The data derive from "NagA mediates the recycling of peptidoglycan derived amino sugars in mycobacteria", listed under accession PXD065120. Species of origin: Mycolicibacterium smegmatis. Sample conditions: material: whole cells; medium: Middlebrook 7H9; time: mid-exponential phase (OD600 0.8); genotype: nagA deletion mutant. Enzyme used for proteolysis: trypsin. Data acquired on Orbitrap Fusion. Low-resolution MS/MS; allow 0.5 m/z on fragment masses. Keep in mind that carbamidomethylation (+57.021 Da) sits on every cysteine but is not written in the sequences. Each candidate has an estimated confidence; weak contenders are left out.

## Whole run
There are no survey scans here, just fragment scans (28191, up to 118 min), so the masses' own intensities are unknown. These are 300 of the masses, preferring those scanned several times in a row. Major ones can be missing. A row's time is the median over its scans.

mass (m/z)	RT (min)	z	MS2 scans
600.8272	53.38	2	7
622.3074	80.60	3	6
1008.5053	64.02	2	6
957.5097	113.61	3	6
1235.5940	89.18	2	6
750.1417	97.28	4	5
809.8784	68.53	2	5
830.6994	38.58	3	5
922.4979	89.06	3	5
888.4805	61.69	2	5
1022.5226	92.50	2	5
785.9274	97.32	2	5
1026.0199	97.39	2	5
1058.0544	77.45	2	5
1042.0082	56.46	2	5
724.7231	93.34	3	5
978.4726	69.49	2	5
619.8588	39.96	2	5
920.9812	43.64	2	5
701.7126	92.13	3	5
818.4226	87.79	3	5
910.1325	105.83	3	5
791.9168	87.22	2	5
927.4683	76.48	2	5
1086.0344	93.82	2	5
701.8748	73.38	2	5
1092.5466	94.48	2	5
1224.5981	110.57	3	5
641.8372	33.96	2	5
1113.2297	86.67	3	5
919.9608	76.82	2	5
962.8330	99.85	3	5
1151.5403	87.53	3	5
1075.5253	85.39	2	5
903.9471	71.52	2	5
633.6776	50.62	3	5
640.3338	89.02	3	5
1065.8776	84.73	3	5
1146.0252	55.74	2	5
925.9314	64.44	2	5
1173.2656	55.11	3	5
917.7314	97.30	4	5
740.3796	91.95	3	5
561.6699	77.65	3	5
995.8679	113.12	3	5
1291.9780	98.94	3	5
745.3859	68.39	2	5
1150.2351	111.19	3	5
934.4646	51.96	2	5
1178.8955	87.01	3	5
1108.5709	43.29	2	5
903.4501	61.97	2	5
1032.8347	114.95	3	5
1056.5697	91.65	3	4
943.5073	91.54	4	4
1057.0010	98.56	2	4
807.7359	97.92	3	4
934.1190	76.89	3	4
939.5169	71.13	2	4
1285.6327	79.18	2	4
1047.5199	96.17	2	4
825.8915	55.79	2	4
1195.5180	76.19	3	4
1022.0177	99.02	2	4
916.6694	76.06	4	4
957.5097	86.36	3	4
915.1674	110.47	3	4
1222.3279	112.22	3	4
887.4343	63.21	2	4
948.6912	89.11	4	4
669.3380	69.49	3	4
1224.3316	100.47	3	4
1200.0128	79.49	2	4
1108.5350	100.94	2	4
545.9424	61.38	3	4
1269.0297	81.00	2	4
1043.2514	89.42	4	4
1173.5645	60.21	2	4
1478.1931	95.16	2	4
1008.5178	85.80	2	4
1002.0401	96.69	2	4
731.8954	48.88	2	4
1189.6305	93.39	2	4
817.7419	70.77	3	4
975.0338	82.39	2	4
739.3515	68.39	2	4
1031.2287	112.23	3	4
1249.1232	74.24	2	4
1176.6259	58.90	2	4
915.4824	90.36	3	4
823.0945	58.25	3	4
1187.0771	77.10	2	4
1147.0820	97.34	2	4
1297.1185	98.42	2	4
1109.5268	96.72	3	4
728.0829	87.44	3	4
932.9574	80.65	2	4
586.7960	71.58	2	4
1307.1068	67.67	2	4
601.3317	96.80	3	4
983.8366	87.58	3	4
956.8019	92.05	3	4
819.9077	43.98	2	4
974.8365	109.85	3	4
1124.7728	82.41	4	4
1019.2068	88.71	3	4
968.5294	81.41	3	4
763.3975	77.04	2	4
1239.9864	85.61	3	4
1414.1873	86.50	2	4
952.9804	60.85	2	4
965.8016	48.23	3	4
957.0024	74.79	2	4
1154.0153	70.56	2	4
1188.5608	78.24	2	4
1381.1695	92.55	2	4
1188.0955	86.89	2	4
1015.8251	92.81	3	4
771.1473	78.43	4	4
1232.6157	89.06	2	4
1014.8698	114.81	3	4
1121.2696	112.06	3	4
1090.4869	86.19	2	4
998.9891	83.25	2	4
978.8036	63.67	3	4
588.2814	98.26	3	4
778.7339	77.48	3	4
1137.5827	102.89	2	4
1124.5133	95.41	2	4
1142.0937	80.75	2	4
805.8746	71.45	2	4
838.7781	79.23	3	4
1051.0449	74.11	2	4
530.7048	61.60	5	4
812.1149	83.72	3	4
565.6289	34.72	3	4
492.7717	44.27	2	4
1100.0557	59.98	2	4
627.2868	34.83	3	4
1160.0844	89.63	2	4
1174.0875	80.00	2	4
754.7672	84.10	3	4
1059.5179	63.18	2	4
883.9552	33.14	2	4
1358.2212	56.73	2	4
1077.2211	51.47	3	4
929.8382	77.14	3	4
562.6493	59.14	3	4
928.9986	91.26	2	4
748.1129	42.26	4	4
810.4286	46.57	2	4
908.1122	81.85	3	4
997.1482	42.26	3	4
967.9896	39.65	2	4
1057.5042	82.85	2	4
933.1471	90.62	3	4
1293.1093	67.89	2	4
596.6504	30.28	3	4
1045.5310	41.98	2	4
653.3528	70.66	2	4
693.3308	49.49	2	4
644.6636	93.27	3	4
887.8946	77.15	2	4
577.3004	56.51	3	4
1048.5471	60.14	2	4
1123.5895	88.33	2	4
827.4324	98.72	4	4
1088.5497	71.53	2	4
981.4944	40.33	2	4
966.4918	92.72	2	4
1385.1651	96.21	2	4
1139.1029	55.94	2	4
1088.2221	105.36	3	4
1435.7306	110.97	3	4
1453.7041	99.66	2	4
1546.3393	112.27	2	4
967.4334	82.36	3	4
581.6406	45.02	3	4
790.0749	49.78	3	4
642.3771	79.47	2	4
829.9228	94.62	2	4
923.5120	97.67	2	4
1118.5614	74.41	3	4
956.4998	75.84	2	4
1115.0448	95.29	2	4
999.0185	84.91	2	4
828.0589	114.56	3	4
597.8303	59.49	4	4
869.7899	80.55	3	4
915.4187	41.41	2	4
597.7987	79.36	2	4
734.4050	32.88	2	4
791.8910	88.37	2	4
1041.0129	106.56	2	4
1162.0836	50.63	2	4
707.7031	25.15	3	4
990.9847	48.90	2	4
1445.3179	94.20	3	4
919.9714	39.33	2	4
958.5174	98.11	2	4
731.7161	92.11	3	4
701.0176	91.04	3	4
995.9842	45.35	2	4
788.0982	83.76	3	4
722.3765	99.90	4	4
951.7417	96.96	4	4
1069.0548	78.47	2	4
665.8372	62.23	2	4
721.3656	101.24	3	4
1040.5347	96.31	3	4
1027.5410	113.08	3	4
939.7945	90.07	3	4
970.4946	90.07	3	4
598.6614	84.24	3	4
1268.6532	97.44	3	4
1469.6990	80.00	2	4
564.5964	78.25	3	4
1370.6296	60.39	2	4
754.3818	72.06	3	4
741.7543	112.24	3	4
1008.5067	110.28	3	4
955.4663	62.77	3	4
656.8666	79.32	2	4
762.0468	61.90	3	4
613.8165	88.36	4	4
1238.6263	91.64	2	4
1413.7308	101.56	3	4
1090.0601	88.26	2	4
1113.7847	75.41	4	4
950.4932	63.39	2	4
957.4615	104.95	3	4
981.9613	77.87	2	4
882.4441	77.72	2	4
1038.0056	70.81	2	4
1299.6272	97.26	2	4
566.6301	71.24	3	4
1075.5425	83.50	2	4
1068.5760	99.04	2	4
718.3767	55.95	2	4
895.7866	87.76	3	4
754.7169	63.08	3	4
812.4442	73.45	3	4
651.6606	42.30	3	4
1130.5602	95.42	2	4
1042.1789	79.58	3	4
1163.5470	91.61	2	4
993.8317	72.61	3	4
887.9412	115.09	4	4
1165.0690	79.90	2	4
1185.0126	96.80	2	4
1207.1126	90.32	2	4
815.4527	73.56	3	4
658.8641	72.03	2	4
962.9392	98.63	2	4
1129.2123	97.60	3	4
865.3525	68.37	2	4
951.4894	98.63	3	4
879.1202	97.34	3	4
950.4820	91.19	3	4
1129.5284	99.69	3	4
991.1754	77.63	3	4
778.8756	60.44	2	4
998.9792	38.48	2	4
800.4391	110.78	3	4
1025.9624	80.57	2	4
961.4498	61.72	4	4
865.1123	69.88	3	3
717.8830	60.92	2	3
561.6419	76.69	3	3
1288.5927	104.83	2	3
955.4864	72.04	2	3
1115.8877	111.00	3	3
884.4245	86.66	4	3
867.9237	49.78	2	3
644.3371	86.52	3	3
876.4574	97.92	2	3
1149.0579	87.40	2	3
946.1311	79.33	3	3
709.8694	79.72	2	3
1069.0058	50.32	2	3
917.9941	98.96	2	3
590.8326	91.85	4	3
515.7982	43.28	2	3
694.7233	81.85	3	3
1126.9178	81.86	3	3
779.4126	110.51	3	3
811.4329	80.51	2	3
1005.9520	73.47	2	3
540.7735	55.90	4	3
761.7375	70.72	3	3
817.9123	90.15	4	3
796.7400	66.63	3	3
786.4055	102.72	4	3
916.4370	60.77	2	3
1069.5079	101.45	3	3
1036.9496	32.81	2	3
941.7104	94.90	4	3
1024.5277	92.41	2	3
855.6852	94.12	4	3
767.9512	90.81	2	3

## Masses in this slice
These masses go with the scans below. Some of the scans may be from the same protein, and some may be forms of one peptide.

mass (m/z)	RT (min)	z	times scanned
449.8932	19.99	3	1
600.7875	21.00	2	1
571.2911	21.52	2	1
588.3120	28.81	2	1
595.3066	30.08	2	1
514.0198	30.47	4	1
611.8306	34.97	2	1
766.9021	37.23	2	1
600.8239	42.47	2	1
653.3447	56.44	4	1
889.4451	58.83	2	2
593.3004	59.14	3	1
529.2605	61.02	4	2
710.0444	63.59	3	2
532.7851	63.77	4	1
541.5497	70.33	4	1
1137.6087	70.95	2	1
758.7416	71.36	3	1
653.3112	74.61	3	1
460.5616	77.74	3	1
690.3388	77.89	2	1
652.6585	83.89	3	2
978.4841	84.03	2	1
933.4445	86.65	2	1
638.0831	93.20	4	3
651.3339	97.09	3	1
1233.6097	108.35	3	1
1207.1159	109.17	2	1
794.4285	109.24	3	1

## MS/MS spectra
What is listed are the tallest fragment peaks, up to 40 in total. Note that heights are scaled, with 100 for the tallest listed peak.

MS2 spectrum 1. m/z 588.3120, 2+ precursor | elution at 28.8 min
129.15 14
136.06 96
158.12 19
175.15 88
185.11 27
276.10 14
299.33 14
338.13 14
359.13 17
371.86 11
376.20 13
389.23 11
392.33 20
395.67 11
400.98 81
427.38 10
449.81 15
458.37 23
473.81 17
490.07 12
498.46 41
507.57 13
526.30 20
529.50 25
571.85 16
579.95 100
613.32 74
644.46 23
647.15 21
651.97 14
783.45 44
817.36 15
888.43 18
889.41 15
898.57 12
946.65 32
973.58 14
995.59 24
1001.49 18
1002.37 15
Peptide: YPDRDAVALR, secure
From: Histidinol-phosphate aminotransferase (hisC, A0QX82)
Ions assigned: 158.12: y1-NH3, 175.15: y1, 359.13: y3, 376.20: b3, 400.98: y7^2, 458.37: y4, 529.50: y5, 644.46: y6, 647.15: b5, 783.45: y7-NH3, 817.36: b7, 888.43: b8, 898.57: y8-NH3, 995.59: y9-NH3, 1001.49: b9

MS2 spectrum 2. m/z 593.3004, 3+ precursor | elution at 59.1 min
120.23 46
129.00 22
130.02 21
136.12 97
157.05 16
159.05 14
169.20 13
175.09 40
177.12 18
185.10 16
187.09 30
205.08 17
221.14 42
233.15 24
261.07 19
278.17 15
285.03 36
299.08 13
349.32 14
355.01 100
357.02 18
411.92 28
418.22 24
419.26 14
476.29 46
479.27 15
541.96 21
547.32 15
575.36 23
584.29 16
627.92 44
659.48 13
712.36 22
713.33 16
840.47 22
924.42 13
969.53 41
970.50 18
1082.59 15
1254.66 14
Peptide: FGYGVATIEQHVSVDR, secure
From: Enhanced intracellular survival protein (MSMEG_3513, A0QY29)
Ions assigned: 120.23: imm(F), 136.12: imm(Y), 157.05: y1-H2O, 175.09: y1, 177.12: a2, 187.09: b2-H2O, 205.08: b2, 357.02: y6^2, 476.29: y4, 541.96: y9^2, 575.36: y5, 627.92: y11^2, 712.36: y6, 840.47: y7, 969.53: y8, 970.50: y8 13C, 1082.59: y9, 1254.66: y11

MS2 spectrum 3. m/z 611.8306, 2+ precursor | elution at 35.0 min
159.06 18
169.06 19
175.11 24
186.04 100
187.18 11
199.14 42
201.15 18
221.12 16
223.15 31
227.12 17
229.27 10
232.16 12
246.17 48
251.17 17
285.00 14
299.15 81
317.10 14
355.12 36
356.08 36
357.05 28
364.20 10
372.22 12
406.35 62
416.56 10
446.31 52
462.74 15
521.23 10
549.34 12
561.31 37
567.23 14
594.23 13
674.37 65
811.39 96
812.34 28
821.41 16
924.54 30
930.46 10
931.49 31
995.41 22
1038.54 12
Peptide: GQLIHIDAEAR, secure
From: acetolactate synthase (MSMEG_4460, A0R0P5)
Ions assigned: 169.06: b2-NH3, 175.11: y1, 186.04: b2, 246.17: y2, 299.15: b3, 406.35: y7^2, 446.31: y4, 462.74: y8^2, 549.34: b5, 561.31: y5, 674.37: y6, 811.39: y7, 812.34: y7 13C, 924.54: y8

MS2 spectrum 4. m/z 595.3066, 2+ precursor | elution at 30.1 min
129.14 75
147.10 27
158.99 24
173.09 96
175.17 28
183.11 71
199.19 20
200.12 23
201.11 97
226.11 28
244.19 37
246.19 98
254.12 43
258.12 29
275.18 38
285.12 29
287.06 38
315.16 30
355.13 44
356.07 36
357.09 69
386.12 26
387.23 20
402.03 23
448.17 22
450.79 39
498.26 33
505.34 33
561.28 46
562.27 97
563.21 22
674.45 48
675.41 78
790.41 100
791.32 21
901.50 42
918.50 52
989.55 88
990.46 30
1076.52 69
Peptide: LSAQDLGTEQK, secure
From: acetolactate synthase (MSMEG_4460, A0R0P5)
Ions assigned: 129.14: y1-H2O, 147.10: y1, 173.09: a2, 183.11: b2-H2O, 201.11: b2, 244.19: a3, 254.12: b3-H2O, 258.12: y2-NH3, 275.18: y2, 498.26: b5-NH3, 505.34: y4, 562.27: y5, 563.21: y5 13C, 675.41: y6, 790.41: y7, 791.32: y7 13C, 918.50: y8, 989.55: y9, 990.46: y9 13C, 1076.52: y10

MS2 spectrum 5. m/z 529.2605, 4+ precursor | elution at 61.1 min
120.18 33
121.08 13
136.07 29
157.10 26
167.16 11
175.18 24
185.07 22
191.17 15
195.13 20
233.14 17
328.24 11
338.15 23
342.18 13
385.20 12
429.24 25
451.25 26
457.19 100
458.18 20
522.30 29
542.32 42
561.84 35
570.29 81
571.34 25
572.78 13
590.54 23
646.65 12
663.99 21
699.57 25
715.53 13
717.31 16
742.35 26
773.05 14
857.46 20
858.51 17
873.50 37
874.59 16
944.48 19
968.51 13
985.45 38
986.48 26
Peptide: RGGGELFAFGHQDGYALYR, secure
From: Enhanced intracellular survival protein (MSMEG_3513, A0QY29)
Ions assigned: 120.18: imm(F), 136.07: imm(Y), 157.10: y1-H2O, 175.18: y1, 328.24: b4, 338.15: y2, 429.24: a5 or y7^2, 451.25: y3, 457.19: b5, 458.18: b5 13C, 522.30: y4, 542.32: a6, 561.84: y9^2, 570.29: b6, 571.34: b6 13C, 663.99: y11^2, 699.57: y12^2, 715.53: b14^2, 717.31: b7, 742.35: y6, 773.05: y13^2, 857.46: y7, 968.51: y8-NH3, 985.45: y8, 986.48: y8 13C

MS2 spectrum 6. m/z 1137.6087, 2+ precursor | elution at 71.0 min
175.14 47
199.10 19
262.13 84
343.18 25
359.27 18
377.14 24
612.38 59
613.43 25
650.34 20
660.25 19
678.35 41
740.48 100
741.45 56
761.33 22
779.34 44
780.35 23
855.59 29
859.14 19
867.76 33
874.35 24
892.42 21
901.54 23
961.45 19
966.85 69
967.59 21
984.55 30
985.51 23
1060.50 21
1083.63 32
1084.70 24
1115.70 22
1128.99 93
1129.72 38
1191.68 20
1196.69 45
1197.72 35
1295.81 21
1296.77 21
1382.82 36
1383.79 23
Peptide: RSAHVVELTAVTADAHAALWR, probable
From: Enhanced intracellular survival protein (MSMEG_3513, A0QY29)
Ions assigned: 175.14: y1, 343.18: y2-H2O, 650.34: b6, 761.33: b7-H2O, 779.34: b7, 780.35: b7 13C, 874.35: b8-H2O, 892.42: b8, 1128.99: precursor-H2O^2, 1382.82: y13, 1383.79: y13 13C

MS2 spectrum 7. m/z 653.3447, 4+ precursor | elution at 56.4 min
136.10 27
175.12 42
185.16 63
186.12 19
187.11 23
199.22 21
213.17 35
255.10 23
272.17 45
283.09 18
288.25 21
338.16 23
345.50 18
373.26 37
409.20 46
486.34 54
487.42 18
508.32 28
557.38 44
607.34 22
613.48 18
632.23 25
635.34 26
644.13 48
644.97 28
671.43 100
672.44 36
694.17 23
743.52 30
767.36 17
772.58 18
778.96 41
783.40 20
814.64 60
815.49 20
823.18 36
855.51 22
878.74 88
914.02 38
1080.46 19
Peptide: VLQANHPALAM[+15.9949]HADAAQALNALTPR, secure
From: acetolactate synthase (MSMEG_4460, A0R0P5)
Ions assigned: 175.12: y1, 185.16: a2, 187.11: y3^2, 213.17: b2, 255.10: y2-NH3, 272.17: y2, 373.26: y3, 486.34: y4, 487.42: y4 13C, 508.32: b5-H2O or b10^2, 557.38: y5, 635.34: a6, 671.43: y6, 672.44: y6 13C, 743.52: b14^2, 778.96: b15^2, 814.64: b16^2, 855.51: y8, 878.74: b17^2, 914.02: b18^2

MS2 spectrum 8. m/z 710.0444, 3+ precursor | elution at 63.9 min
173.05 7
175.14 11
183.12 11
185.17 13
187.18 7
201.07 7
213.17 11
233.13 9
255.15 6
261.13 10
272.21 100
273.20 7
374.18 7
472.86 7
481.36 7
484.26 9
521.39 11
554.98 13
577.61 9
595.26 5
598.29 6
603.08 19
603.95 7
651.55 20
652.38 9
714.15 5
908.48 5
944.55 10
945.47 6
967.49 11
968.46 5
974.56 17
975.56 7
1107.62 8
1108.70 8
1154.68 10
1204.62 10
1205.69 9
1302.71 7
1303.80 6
Peptide: VSIGTHPHDPLPYLLTDPR, probable
From: Enhanced intracellular survival protein (MSMEG_3513, A0QY29)
Ions assigned: 175.14: y1, 187.18: b2, 255.15: y2-NH3, 272.21: y2, 472.86: b9^2, 521.39: b10^2, 577.61: b11^2, 595.26: b6, 944.55: b9, 945.47: b9 13C, 974.56: y8, 975.56: y8 13C, 1154.68: b11

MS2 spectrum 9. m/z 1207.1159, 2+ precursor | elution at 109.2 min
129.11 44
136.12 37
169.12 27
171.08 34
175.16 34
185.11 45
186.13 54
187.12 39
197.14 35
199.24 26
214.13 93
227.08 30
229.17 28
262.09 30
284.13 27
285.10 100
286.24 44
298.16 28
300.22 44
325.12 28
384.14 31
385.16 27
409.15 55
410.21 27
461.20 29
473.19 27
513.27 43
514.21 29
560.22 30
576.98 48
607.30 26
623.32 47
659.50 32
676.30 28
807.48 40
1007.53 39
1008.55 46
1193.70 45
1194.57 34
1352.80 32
Peptide: NVAVEYADVTSASVAELATIFSR, secure
From: Isoflavone reductase (MSMEI_6573, I7GGN7)
Ions assigned: 136.12: imm(Y), 175.16: y1, 186.13: a2, 197.14: b2-NH3, 214.13: b2, 262.09: y2, 285.10: b3, 384.14: b4, 409.15: y3, 513.27: b5, 623.32: y5, 676.30: b6, 807.48: y7, 1007.53: y9, 1193.70: y11, 1194.57: y11 13C

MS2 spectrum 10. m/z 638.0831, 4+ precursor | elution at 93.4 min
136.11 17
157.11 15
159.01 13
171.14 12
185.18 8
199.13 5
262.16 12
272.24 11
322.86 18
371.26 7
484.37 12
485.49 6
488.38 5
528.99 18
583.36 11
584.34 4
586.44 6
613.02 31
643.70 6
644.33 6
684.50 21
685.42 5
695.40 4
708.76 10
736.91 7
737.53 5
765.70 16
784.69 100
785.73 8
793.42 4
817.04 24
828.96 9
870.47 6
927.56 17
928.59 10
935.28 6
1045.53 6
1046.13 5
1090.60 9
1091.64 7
Peptide: TPGGLVRPDALWDDLLADRPESR, secure
From: Enhanced intracellular survival protein (MSMEG_3513, A0QY29)
Ions assigned: 157.11: y1-H2O or b4^2, 159.01: imm(W), 171.14: a2, 199.13: b2, 262.16: y2, 322.86: y5^2, 488.38: y4, 528.99: y9^2, 586.44: y10^2, 643.70: y11^2, 644.33: y5, 708.76: y18^3, 736.91: y12^2, 765.70: y20^3, 784.69: y21^3, 793.42: y13^2, 817.04: y22^3, 828.96: y14^2, 935.28: y16^2

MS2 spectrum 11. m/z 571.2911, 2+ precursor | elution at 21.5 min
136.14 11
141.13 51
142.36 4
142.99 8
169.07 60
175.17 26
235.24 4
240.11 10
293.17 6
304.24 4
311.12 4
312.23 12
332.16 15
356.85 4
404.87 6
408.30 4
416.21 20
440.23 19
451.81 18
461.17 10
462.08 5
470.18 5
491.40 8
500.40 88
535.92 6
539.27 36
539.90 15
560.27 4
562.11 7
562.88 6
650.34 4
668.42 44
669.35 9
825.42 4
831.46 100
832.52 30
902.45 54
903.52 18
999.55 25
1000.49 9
Peptide: AAPAYEVQHR, secure
From: Transmembrane protein (MSMEG_2753, A0QVZ6)
Ions assigned: 136.14: imm(Y), 142.99: b2, 175.17: y1, 240.11: b3, 293.17: b4-H2O, 311.12: b4, 312.23: y2, 416.21: y6^2, 440.23: y3, 451.81: y7^2, 491.40: y8-H2O^2, 500.40: y8^2, 535.92: y9^2, 539.27: y4, 650.34: y5-H2O, 668.42: y5, 669.35: y5 13C, 831.46: y6, 832.52: y6 13C, 902.45: y7, 903.52: y7 13C, 999.55: y8, 1000.49: y8 13C

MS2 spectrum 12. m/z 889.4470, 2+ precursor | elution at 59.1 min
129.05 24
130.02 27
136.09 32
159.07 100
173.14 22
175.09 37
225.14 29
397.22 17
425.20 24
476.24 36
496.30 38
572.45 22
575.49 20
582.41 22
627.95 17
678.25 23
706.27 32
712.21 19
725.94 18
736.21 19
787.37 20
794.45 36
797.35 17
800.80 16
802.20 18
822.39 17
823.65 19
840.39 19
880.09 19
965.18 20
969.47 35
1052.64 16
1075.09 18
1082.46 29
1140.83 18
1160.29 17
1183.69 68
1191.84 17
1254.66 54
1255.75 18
Same neutral mass as scan 2, in a different charge state and at about the same time. Shared peaks include scan 2's y1, y4, y5, y7, y8, y9, y11 and y11^2.
Peptide: FGYGVATIEQHVSVDR, secure
From: Enhanced intracellular survival protein (MSMEG_3513, A0QY29)
Ions assigned: 136.09: imm(Y), 175.09: y1, 397.22: a4, 425.20: b4, 476.24: y4, 496.30: a5, 575.49: y5, 627.95: y11^2, 678.25: b7-H2O, 706.27: y13^2, 787.37: y14^2, 822.39: y7-H2O, 840.39: y7, 969.47: y8, 1082.46: y9, 1183.69: y10, 1254.66: y11, 1255.75: y11 13C

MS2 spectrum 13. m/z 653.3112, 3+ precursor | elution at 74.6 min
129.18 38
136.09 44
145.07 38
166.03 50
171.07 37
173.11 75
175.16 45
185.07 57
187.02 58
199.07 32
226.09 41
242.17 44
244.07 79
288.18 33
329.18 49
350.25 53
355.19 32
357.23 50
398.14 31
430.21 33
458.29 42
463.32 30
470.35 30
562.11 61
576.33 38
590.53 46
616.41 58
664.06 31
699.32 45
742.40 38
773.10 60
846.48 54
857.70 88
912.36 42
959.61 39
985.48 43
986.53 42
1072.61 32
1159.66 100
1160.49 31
Against scan 5, this peptide measures about 156.10 Da lighter. Shared peaks include scan 5's y1, y6, y8, y9^2, y11^2, y12^2 and y13^2.
Peptide: GGGELFAFGHQDGYALYR, secure
From: Enhanced intracellular survival protein (MSMEG_3513, A0QY29)
Ions assigned: 136.09: imm(Y), 175.16: y1, 562.11: y9^2, 590.53: y10^2, 664.06: y11^2, 699.32: y12^2, 742.40: y6, 773.10: y13^2, 985.48: y8

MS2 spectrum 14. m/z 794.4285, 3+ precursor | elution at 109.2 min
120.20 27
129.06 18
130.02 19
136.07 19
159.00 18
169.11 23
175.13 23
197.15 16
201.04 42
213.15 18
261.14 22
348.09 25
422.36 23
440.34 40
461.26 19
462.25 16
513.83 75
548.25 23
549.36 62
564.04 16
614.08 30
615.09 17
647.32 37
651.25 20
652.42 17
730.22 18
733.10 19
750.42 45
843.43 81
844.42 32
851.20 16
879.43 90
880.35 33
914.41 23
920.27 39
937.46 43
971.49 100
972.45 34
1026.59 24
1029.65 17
Peptide: SPGGPAALVEFAEALGAPVVSTVGGK, probable
From: acetolactate synthase (MSMEG_4460, A0R0P5)
Ions assigned: 120.20: imm(F), 129.06: y1-H2O, 130.02: y1-NH3, 261.14: y3, 422.36: y9^2, 440.34: b10^2, 461.26: y5, 548.25: y6, 549.36: b12^2, 614.08: b13^2, 647.32: y7, 651.25: b8, 750.42: b9, 843.43: y9, 844.42: y9 13C, 879.43: b10, 880.35: b10 13C, 914.41: y10, 971.49: y11, 972.45: y11 13C, 1026.59: b11

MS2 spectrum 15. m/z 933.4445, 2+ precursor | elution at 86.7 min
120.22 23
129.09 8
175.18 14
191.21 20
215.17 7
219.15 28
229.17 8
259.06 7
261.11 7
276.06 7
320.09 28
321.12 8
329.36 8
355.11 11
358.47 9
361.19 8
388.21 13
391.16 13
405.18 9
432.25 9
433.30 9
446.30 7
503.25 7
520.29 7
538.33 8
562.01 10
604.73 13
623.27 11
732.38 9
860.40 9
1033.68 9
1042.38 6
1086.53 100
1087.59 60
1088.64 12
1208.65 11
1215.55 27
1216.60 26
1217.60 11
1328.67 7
Peptide: FAFGDIEPEQTQAAWR, secure
From: Enhanced intracellular survival protein (MSMEG_3513, A0QY29)
Ions assigned: 175.18: y1, 191.21: a2, 219.15: b2, 361.19: y2, 405.18: b4-H2O, 432.25: y3, 503.25: y4, 520.29: b5-H2O, 538.33: b5, 623.27: a6, 732.38: y6, 860.40: y7, 1086.53: y9, 1087.59: y9 13C, 1215.55: y10, 1328.67: y11

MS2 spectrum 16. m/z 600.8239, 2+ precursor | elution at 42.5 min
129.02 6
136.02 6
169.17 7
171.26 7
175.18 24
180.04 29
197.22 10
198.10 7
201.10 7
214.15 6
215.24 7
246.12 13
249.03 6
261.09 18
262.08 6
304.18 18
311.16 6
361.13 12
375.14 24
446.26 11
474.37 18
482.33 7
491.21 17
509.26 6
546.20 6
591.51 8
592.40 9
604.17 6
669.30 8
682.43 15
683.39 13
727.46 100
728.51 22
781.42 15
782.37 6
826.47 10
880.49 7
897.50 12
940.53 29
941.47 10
Peptide: IM[+15.9949]NVPAALEAR, secure
From: Enhanced intracellular survival protein (MSMEG_3513, A0QY29)
Ions assigned: 175.18: y1, 246.12: y2, 261.09: b2, 375.14: b3 or y3, 446.26: a4, 474.37: b4, 727.46: y7, 728.51: y7 13C, 826.47: y8 or b8, 940.53: y9, 941.47: y9 13C

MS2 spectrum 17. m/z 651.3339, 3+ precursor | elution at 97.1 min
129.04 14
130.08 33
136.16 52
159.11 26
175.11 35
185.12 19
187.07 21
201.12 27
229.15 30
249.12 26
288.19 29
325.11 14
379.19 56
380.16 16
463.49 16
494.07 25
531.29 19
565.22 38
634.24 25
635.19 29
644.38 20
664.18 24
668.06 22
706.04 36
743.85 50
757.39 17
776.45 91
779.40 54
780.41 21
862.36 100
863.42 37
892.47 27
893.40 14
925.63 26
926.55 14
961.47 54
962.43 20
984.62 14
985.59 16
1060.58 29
Peptide: RYQADLDVVLDVADGFR, secure
From: Enhanced intracellular survival protein (MSMEG_3513, A0QY29)
Ions assigned: 129.04: a1, 136.16: imm(Y), 175.11: y1, 379.19: y3, 380.16: y3 13C, 494.07: y4, 565.22: y5, 634.24: b5, 664.18: y6, 779.40: y7, 780.41: y7 13C, 862.36: b7, 863.42: b7 13C, 892.47: y8, 893.40: y8 13C, 961.47: b8, 962.43: b8 13C, 1060.58: b9

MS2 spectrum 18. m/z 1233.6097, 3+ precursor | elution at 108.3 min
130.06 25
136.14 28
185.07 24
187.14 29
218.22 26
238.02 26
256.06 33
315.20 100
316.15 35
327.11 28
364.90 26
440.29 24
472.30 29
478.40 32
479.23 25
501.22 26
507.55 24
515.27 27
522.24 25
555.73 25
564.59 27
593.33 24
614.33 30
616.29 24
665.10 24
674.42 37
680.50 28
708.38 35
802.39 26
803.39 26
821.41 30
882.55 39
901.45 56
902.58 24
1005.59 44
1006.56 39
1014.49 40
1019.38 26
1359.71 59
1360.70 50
Peptide: VLDAM[+15.9949]QGGILIVDEAYGEFSSQPSAVALLDDYPAK, probable
From: Histidinol-phosphate aminotransferase (hisC, A0QX82)
Ions assigned: 130.06: y1-NH3, 136.14: imm(Y), 218.22: y2, 315.20: y3, 478.40: y4, 564.59: b11^2, 593.33: y5, 674.42: b6, 680.50: y13^2, 708.38: y6, 821.41: y7, 901.45: b9, 902.58: b9 13C, 1005.59: y9, 1014.49: b10, 1019.38: b19^2, 1359.71: y13, 1360.70: y13 13C

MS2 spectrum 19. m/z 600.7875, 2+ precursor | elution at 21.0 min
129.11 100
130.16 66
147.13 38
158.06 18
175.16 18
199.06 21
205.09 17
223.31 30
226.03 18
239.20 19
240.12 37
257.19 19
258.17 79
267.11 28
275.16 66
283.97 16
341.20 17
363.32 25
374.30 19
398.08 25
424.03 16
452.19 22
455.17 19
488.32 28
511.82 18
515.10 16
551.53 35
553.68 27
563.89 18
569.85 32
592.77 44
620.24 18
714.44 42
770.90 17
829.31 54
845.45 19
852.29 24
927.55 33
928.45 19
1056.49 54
Peptide: GM[+15.9949]LHQLDDQK, probable
From: acetolactate synthase (MSMEG_4460, A0R0P5)
Ions assigned: 129.11: y1-H2O, 147.13: y1, 205.09: b2, 257.19: y2-H2O, 275.16: y2, 455.17: b4, 488.32: y4-NH3, 592.77: precursor-NH3^2

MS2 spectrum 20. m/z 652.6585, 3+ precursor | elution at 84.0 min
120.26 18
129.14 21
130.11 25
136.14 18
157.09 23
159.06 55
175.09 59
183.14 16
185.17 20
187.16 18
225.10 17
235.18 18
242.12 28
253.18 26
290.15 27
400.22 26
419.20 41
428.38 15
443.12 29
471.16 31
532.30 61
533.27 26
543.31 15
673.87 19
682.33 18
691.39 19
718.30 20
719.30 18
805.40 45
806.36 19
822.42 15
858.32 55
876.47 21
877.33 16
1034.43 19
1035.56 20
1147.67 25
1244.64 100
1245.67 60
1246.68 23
Peptide: GAIAFDHPLSAASWIEDR, secure
From: acetolactate synthase (MSMEG_4460, A0R0P5)
Ions assigned: 120.26: imm(F), 129.14: b2, 157.09: y1-H2O or b4^2, 159.06: imm(W), 175.09: y1, 242.12: b3, 290.15: y2, 419.20: y3, 532.30: y4, 533.27: y4 13C, 682.33: y12-H2O^2, 691.39: y12^2, 718.30: y5, 805.40: y6, 806.36: y6 13C, 822.42: y14^2, 858.32: y15^2, 876.47: y7, 1034.43: y9, 1147.67: y10, 1244.64: y11, 1245.67: y11 13C

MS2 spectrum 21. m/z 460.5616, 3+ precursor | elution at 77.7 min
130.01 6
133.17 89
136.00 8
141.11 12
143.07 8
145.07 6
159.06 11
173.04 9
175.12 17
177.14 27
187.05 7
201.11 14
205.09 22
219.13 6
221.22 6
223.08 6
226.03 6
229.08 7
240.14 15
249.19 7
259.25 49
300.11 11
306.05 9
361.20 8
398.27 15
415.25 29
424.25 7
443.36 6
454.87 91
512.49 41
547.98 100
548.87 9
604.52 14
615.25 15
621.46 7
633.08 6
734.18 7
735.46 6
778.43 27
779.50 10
Peptide: DGLADIYDRWR, secure
From: Enhanced intracellular survival protein (MSMEG_3513, A0QY29)
Ions assigned: 136.00: imm(Y), 145.07: a2, 159.06: imm(W), 173.04: b2, 175.12: y1, 259.25: y3^2, 361.20: y2, 398.27: y5^2, 512.49: y7^2, 547.98: y8^2, 604.52: y9^2, 615.25: y4-NH3, 633.08: y10^2

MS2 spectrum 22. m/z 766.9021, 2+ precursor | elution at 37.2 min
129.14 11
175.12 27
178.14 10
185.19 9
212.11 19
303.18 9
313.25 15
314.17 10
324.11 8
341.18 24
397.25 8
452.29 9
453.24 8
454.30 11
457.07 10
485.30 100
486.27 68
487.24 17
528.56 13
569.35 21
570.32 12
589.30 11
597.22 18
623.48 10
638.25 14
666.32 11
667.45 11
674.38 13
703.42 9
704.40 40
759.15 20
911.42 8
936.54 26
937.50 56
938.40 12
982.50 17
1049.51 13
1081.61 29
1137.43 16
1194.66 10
Peptide: LAQFHPAAPDPGGVR, probable
From: Enhanced intracellular survival protein (MSMEG_3513, A0QY29)
Ions assigned: 175.12: y1, 185.19: b2, 313.25: b3 or y3-H2O, 485.30: y5, 569.35: a5, 597.22: b5, 936.54: y10

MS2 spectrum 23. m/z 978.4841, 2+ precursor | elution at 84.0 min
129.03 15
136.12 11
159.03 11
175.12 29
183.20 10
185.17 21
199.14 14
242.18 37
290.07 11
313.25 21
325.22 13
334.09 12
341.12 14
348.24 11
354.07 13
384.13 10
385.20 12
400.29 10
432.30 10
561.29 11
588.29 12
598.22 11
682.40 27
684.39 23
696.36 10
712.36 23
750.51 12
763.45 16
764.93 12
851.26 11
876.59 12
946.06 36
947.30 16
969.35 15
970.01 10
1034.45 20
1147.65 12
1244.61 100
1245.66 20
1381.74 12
Same neutral mass as scan 20, at another charge and at about the same time. Shared peaks include scan 20's b2, b3, y1, y2, y7, y9, y10 and y11.
Peptide: GAIAFDHPLSAASWIEDR, secure
From: acetolactate synthase (MSMEG_4460, A0R0P5)
Ions assigned: 129.03: b2, 159.03: imm(W), 175.12: y1, 242.18: b3, 290.07: y2, 313.25: b4, 432.30: a5, 682.40: y12-H2O^2, 684.39: a7, 712.36: b7, 876.59: y7, 969.35: precursor-H2O^2, 1034.45: y9, 1147.65: y10, 1244.61: y11, 1245.66: y11 13C, 1381.74: y12

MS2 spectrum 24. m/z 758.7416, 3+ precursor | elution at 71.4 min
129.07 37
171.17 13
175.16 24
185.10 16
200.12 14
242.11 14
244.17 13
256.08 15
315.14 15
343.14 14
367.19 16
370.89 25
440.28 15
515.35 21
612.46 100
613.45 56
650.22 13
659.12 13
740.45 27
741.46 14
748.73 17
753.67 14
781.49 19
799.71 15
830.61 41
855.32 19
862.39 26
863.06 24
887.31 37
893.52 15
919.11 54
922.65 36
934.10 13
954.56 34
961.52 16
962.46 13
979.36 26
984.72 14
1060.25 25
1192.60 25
Peptide: RSAHVVELTAVTADAHAALWR, uncertain
From: Enhanced intracellular survival protein (MSMEG_3513, A0QY29), if the peptide is right
Ions assigned: 129.07: a1, 175.16: y1, 244.17: b2, 315.14: b3, 343.14: y2-H2O, 650.22: b6, 748.73: y14^2, 862.39: y16^2, 1192.60: y11-H2O

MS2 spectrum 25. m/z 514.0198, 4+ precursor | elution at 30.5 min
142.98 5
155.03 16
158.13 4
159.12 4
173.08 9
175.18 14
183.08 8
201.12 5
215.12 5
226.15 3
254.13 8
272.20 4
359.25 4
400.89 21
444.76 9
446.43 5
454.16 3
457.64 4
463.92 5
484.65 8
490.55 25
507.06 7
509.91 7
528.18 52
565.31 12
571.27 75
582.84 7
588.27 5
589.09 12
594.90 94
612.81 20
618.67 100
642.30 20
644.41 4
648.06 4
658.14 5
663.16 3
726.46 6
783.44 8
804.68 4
Relative to scan 1, the neutral mass is about 877.44 Da heavier. Recurring here: scan 1's y1, y3, y6 and y7^2.
Peptide: EAAAELHRYPDRDAVALR, secure
From: Histidinol-phosphate aminotransferase (hisC, A0QX82)
Ions assigned: 158.13: y1-NH3, 173.08: a2, 175.18: y1, 183.08: b2-H2O, 201.12: b2, 254.13: b3-H2O, 272.20: b3, 359.25: y3, 400.89: y7^2, 444.76: y11^3, 454.16: b5-H2O, 490.55: y12^3, 507.06: y9^2, 528.18: y13^3, 571.27: y14^3, 588.27: y10^2, 594.90: y15^3, 642.30: y17^3, 644.41: y6

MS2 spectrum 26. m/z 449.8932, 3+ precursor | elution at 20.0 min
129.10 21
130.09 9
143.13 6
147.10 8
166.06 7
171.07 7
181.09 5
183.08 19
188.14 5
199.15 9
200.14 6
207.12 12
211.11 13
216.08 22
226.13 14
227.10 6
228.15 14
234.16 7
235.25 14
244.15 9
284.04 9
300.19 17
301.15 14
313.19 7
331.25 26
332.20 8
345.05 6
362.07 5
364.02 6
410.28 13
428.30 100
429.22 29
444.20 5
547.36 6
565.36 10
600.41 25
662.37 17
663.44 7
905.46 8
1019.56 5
Peptide: LNTNENPHPPSK, secure
From: Histidinol-phosphate aminotransferase (hisC, A0QX82)
Ions assigned: 129.10: y1-H2O, 147.10: y1, 166.06: y3^2, 211.11: b2-NH3, 228.15: b2, 234.16: y2, 313.19: y3-H2O, 331.25: y3, 410.28: y4-H2O, 428.30: y4, 429.22: y4 13C, 547.36: y5-H2O, 565.36: y5, 662.37: y6, 663.44: y6 13C, 905.46: y8, 1019.56: y9

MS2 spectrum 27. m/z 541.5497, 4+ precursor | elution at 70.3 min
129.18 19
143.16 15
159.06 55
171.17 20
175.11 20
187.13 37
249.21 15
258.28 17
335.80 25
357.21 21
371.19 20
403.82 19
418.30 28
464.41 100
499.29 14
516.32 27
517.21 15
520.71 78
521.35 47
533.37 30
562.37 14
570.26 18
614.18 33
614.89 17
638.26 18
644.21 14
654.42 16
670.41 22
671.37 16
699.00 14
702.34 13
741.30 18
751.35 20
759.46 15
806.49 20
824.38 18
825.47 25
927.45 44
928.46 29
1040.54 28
Peptide: LKDLPSLGISVLGEAHDTAAR, secure
From: NADH-fmn oxidoreductase (MSMEG_0415, A0QPJ0)
Ions assigned: 159.06: y3^2, 175.11: y1, 335.80: y6^2, 357.21: b3, 371.19: y7^2, 418.30: y4, 464.41: y9^2, 516.32: y5-NH3, 520.71: y10^2, 533.37: y5, 562.37: b11^2, 570.26: y11^2, 614.18: y12^2, 654.42: b6, 670.41: y6 or y13^2, 699.00: y14^2, 741.30: y7, 806.49: b8-H2O, 824.38: b8, 927.45: y9, 928.46: y9 13C, 1040.54: y10

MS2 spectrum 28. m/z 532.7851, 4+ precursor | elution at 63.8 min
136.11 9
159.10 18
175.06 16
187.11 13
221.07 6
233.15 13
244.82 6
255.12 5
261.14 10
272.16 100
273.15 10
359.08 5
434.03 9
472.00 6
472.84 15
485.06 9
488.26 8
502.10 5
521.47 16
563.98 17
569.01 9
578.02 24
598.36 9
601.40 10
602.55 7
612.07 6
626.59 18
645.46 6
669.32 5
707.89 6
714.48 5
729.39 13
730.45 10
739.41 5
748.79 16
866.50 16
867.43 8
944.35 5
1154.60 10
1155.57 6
Same neutral mass as scan 8, at another charge and at about the same time. Shared peaks include scan 8's b2, b9, b9^2, b10^2, b11, b11^2, y1 and y2.
Peptide: VSIGTHPHDPLPYLLTDPR, secure
From: Enhanced intracellular survival protein (MSMEG_3513, A0QY29)
Ions assigned: 136.11: imm(Y), 159.10: a2, 175.06: y1, 187.11: b2, 244.82: y4^2, 255.12: y2-NH3, 272.16: y2, 472.84: b9^2, 488.26: y4, 521.47: b10^2, 569.01: b11-H2O^2, 578.02: b11^2, 601.40: y5, 626.59: b12^2, 707.89: b13^2, 714.48: y6, 944.35: b9, 1154.60: b11, 1155.57: b11 13C

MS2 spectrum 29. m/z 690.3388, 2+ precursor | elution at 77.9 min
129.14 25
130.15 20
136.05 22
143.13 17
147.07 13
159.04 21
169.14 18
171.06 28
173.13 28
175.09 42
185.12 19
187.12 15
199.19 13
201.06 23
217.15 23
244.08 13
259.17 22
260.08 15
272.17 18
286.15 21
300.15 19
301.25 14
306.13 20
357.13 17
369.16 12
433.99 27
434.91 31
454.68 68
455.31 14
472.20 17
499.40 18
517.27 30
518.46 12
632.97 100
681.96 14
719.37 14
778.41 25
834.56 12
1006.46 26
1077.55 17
The same neutral mass as scan 21, at another charge and at about the same time. The peaks in common include scan 21's b2, y1 and y10^2.
Peptide: DGLADIYDRWR, secure
From: Enhanced intracellular survival protein (MSMEG_3513, A0QY29)
Ions assigned: 136.05: imm(Y), 159.04: imm(W), 173.13: b2, 175.09: y1, 286.15: b3, 357.13: b4, 454.68: y6^2, 472.20: b5, 499.40: y3-H2O, 517.27: y3, 518.46: y3 13C, 632.97: y10^2, 778.41: y5-NH3, 1006.46: y7-NH3, 1077.55: y8-NH3

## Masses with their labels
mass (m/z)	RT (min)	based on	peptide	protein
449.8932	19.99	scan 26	LNTNENPHPPSK	hisC
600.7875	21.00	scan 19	GM[+15.9949]LHQLDDQK	acetolactate synthase (A0R0P5)
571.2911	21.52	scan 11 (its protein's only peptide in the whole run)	AAPAYEVQHR	Transmembrane protein (A0QVZ6) (rests on one peptide)
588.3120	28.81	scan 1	YPDRDAVALR	hisC
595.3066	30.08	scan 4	LSAQDLGTEQK	acetolactate synthase (A0R0P5)
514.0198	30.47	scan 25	EAAAELHRYPDRDAVALR	hisC
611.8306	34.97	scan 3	GQLIHIDAEAR	acetolactate synthase (A0R0P5)
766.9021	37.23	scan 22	LAQFHPAAPDPGGVR	Enhanced intracellular survival protein (A0QY29)
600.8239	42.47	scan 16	IM[+15.9949]NVPAALEAR	Enhanced intracellular survival protein (A0QY29)
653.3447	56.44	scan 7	VLQANHPALAM[+15.9949]HADAAQALNALTPR	acetolactate synthase (A0R0P5)
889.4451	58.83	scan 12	FGYGVATIEQHVSVDR	Enhanced intracellular survival protein (A0QY29)
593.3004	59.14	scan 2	FGYGVATIEQHVSVDR	Enhanced intracellular survival protein (A0QY29)
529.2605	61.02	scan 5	RGGGELFAFGHQDGYALYR	Enhanced intracellular survival protein (A0QY29)
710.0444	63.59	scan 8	VSIGTHPHDPLPYLLTDPR	Enhanced intracellular survival protein (A0QY29)
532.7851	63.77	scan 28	VSIGTHPHDPLPYLLTDPR	Enhanced intracellular survival protein (A0QY29)
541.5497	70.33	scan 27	LKDLPSLGISVLGEAHDTAAR	NADH-fmn oxidoreductase (A0QPJ0)
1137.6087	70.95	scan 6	RSAHVVELTAVTADAHAALWR	Enhanced intracellular survival protein (A0QY29)
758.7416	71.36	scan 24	RSAHVVELTAVTADAHAALWR (only a guess)	Enhanced intracellular survival protein (A0QY29), if the peptide is right
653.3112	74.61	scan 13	GGGELFAFGHQDGYALYR	Enhanced intracellular survival protein (A0QY29)
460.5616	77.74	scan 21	DGLADIYDRWR	Enhanced intracellular survival protein (A0QY29)
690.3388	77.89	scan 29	DGLADIYDRWR	Enhanced intracellular survival protein (A0QY29)
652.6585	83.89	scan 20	GAIAFDHPLSAASWIEDR	acetolactate synthase (A0R0P5)
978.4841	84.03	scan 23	GAIAFDHPLSAASWIEDR	acetolactate synthase (A0R0P5)
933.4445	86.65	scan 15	FAFGDIEPEQTQAAWR	Enhanced intracellular survival protein (A0QY29)
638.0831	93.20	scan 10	TPGGLVRPDALWDDLLADRPESR	Enhanced intracellular survival protein (A0QY29)
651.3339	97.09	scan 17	RYQADLDVVLDVADGFR	Enhanced intracellular survival protein (A0QY29)
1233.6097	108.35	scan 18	VLDAM[+15.9949]QGGILIVDEAYGEFSSQPSAVALLDDYPAK	hisC
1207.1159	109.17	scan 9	NVAVEYADVTSASVAELATIFSR	Isoflavone reductase (I7GGN7)
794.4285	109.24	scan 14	SPGGPAALVEFAEALGAPVVSTVGGK	acetolactate synthase (A0R0P5)

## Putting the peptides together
- Scans 1, 18, 25 and 26: 4 peptides of Histidinol-phosphate aminotransferase (hisC, A0QX82). These scans cover residues 34-45, 57-74 and 188-222 of its 379 residues.
- Scans 2, 5, 6, 8, 10, 12, 13, 15, 16, 17, 21, 22, 28 and 29: 11 peptides of Enhanced intracellular survival protein (MSMEG_3513, A0QY29). These scans cover residues 24-39, 129-144, 146-160, 169-179, 182-223, 232-252, 263-281 and 296-323 of its 402 residues. Scan 24 may belong here too.
- Scans 3, 4, 7, 14, 19, 20 and 23: 6 peptides of acetolactate synthase (MSMEG_4460, A0R0P5). These scans cover residues 112-121, 218-261, 294-329 and 353-363 of its 540 residues.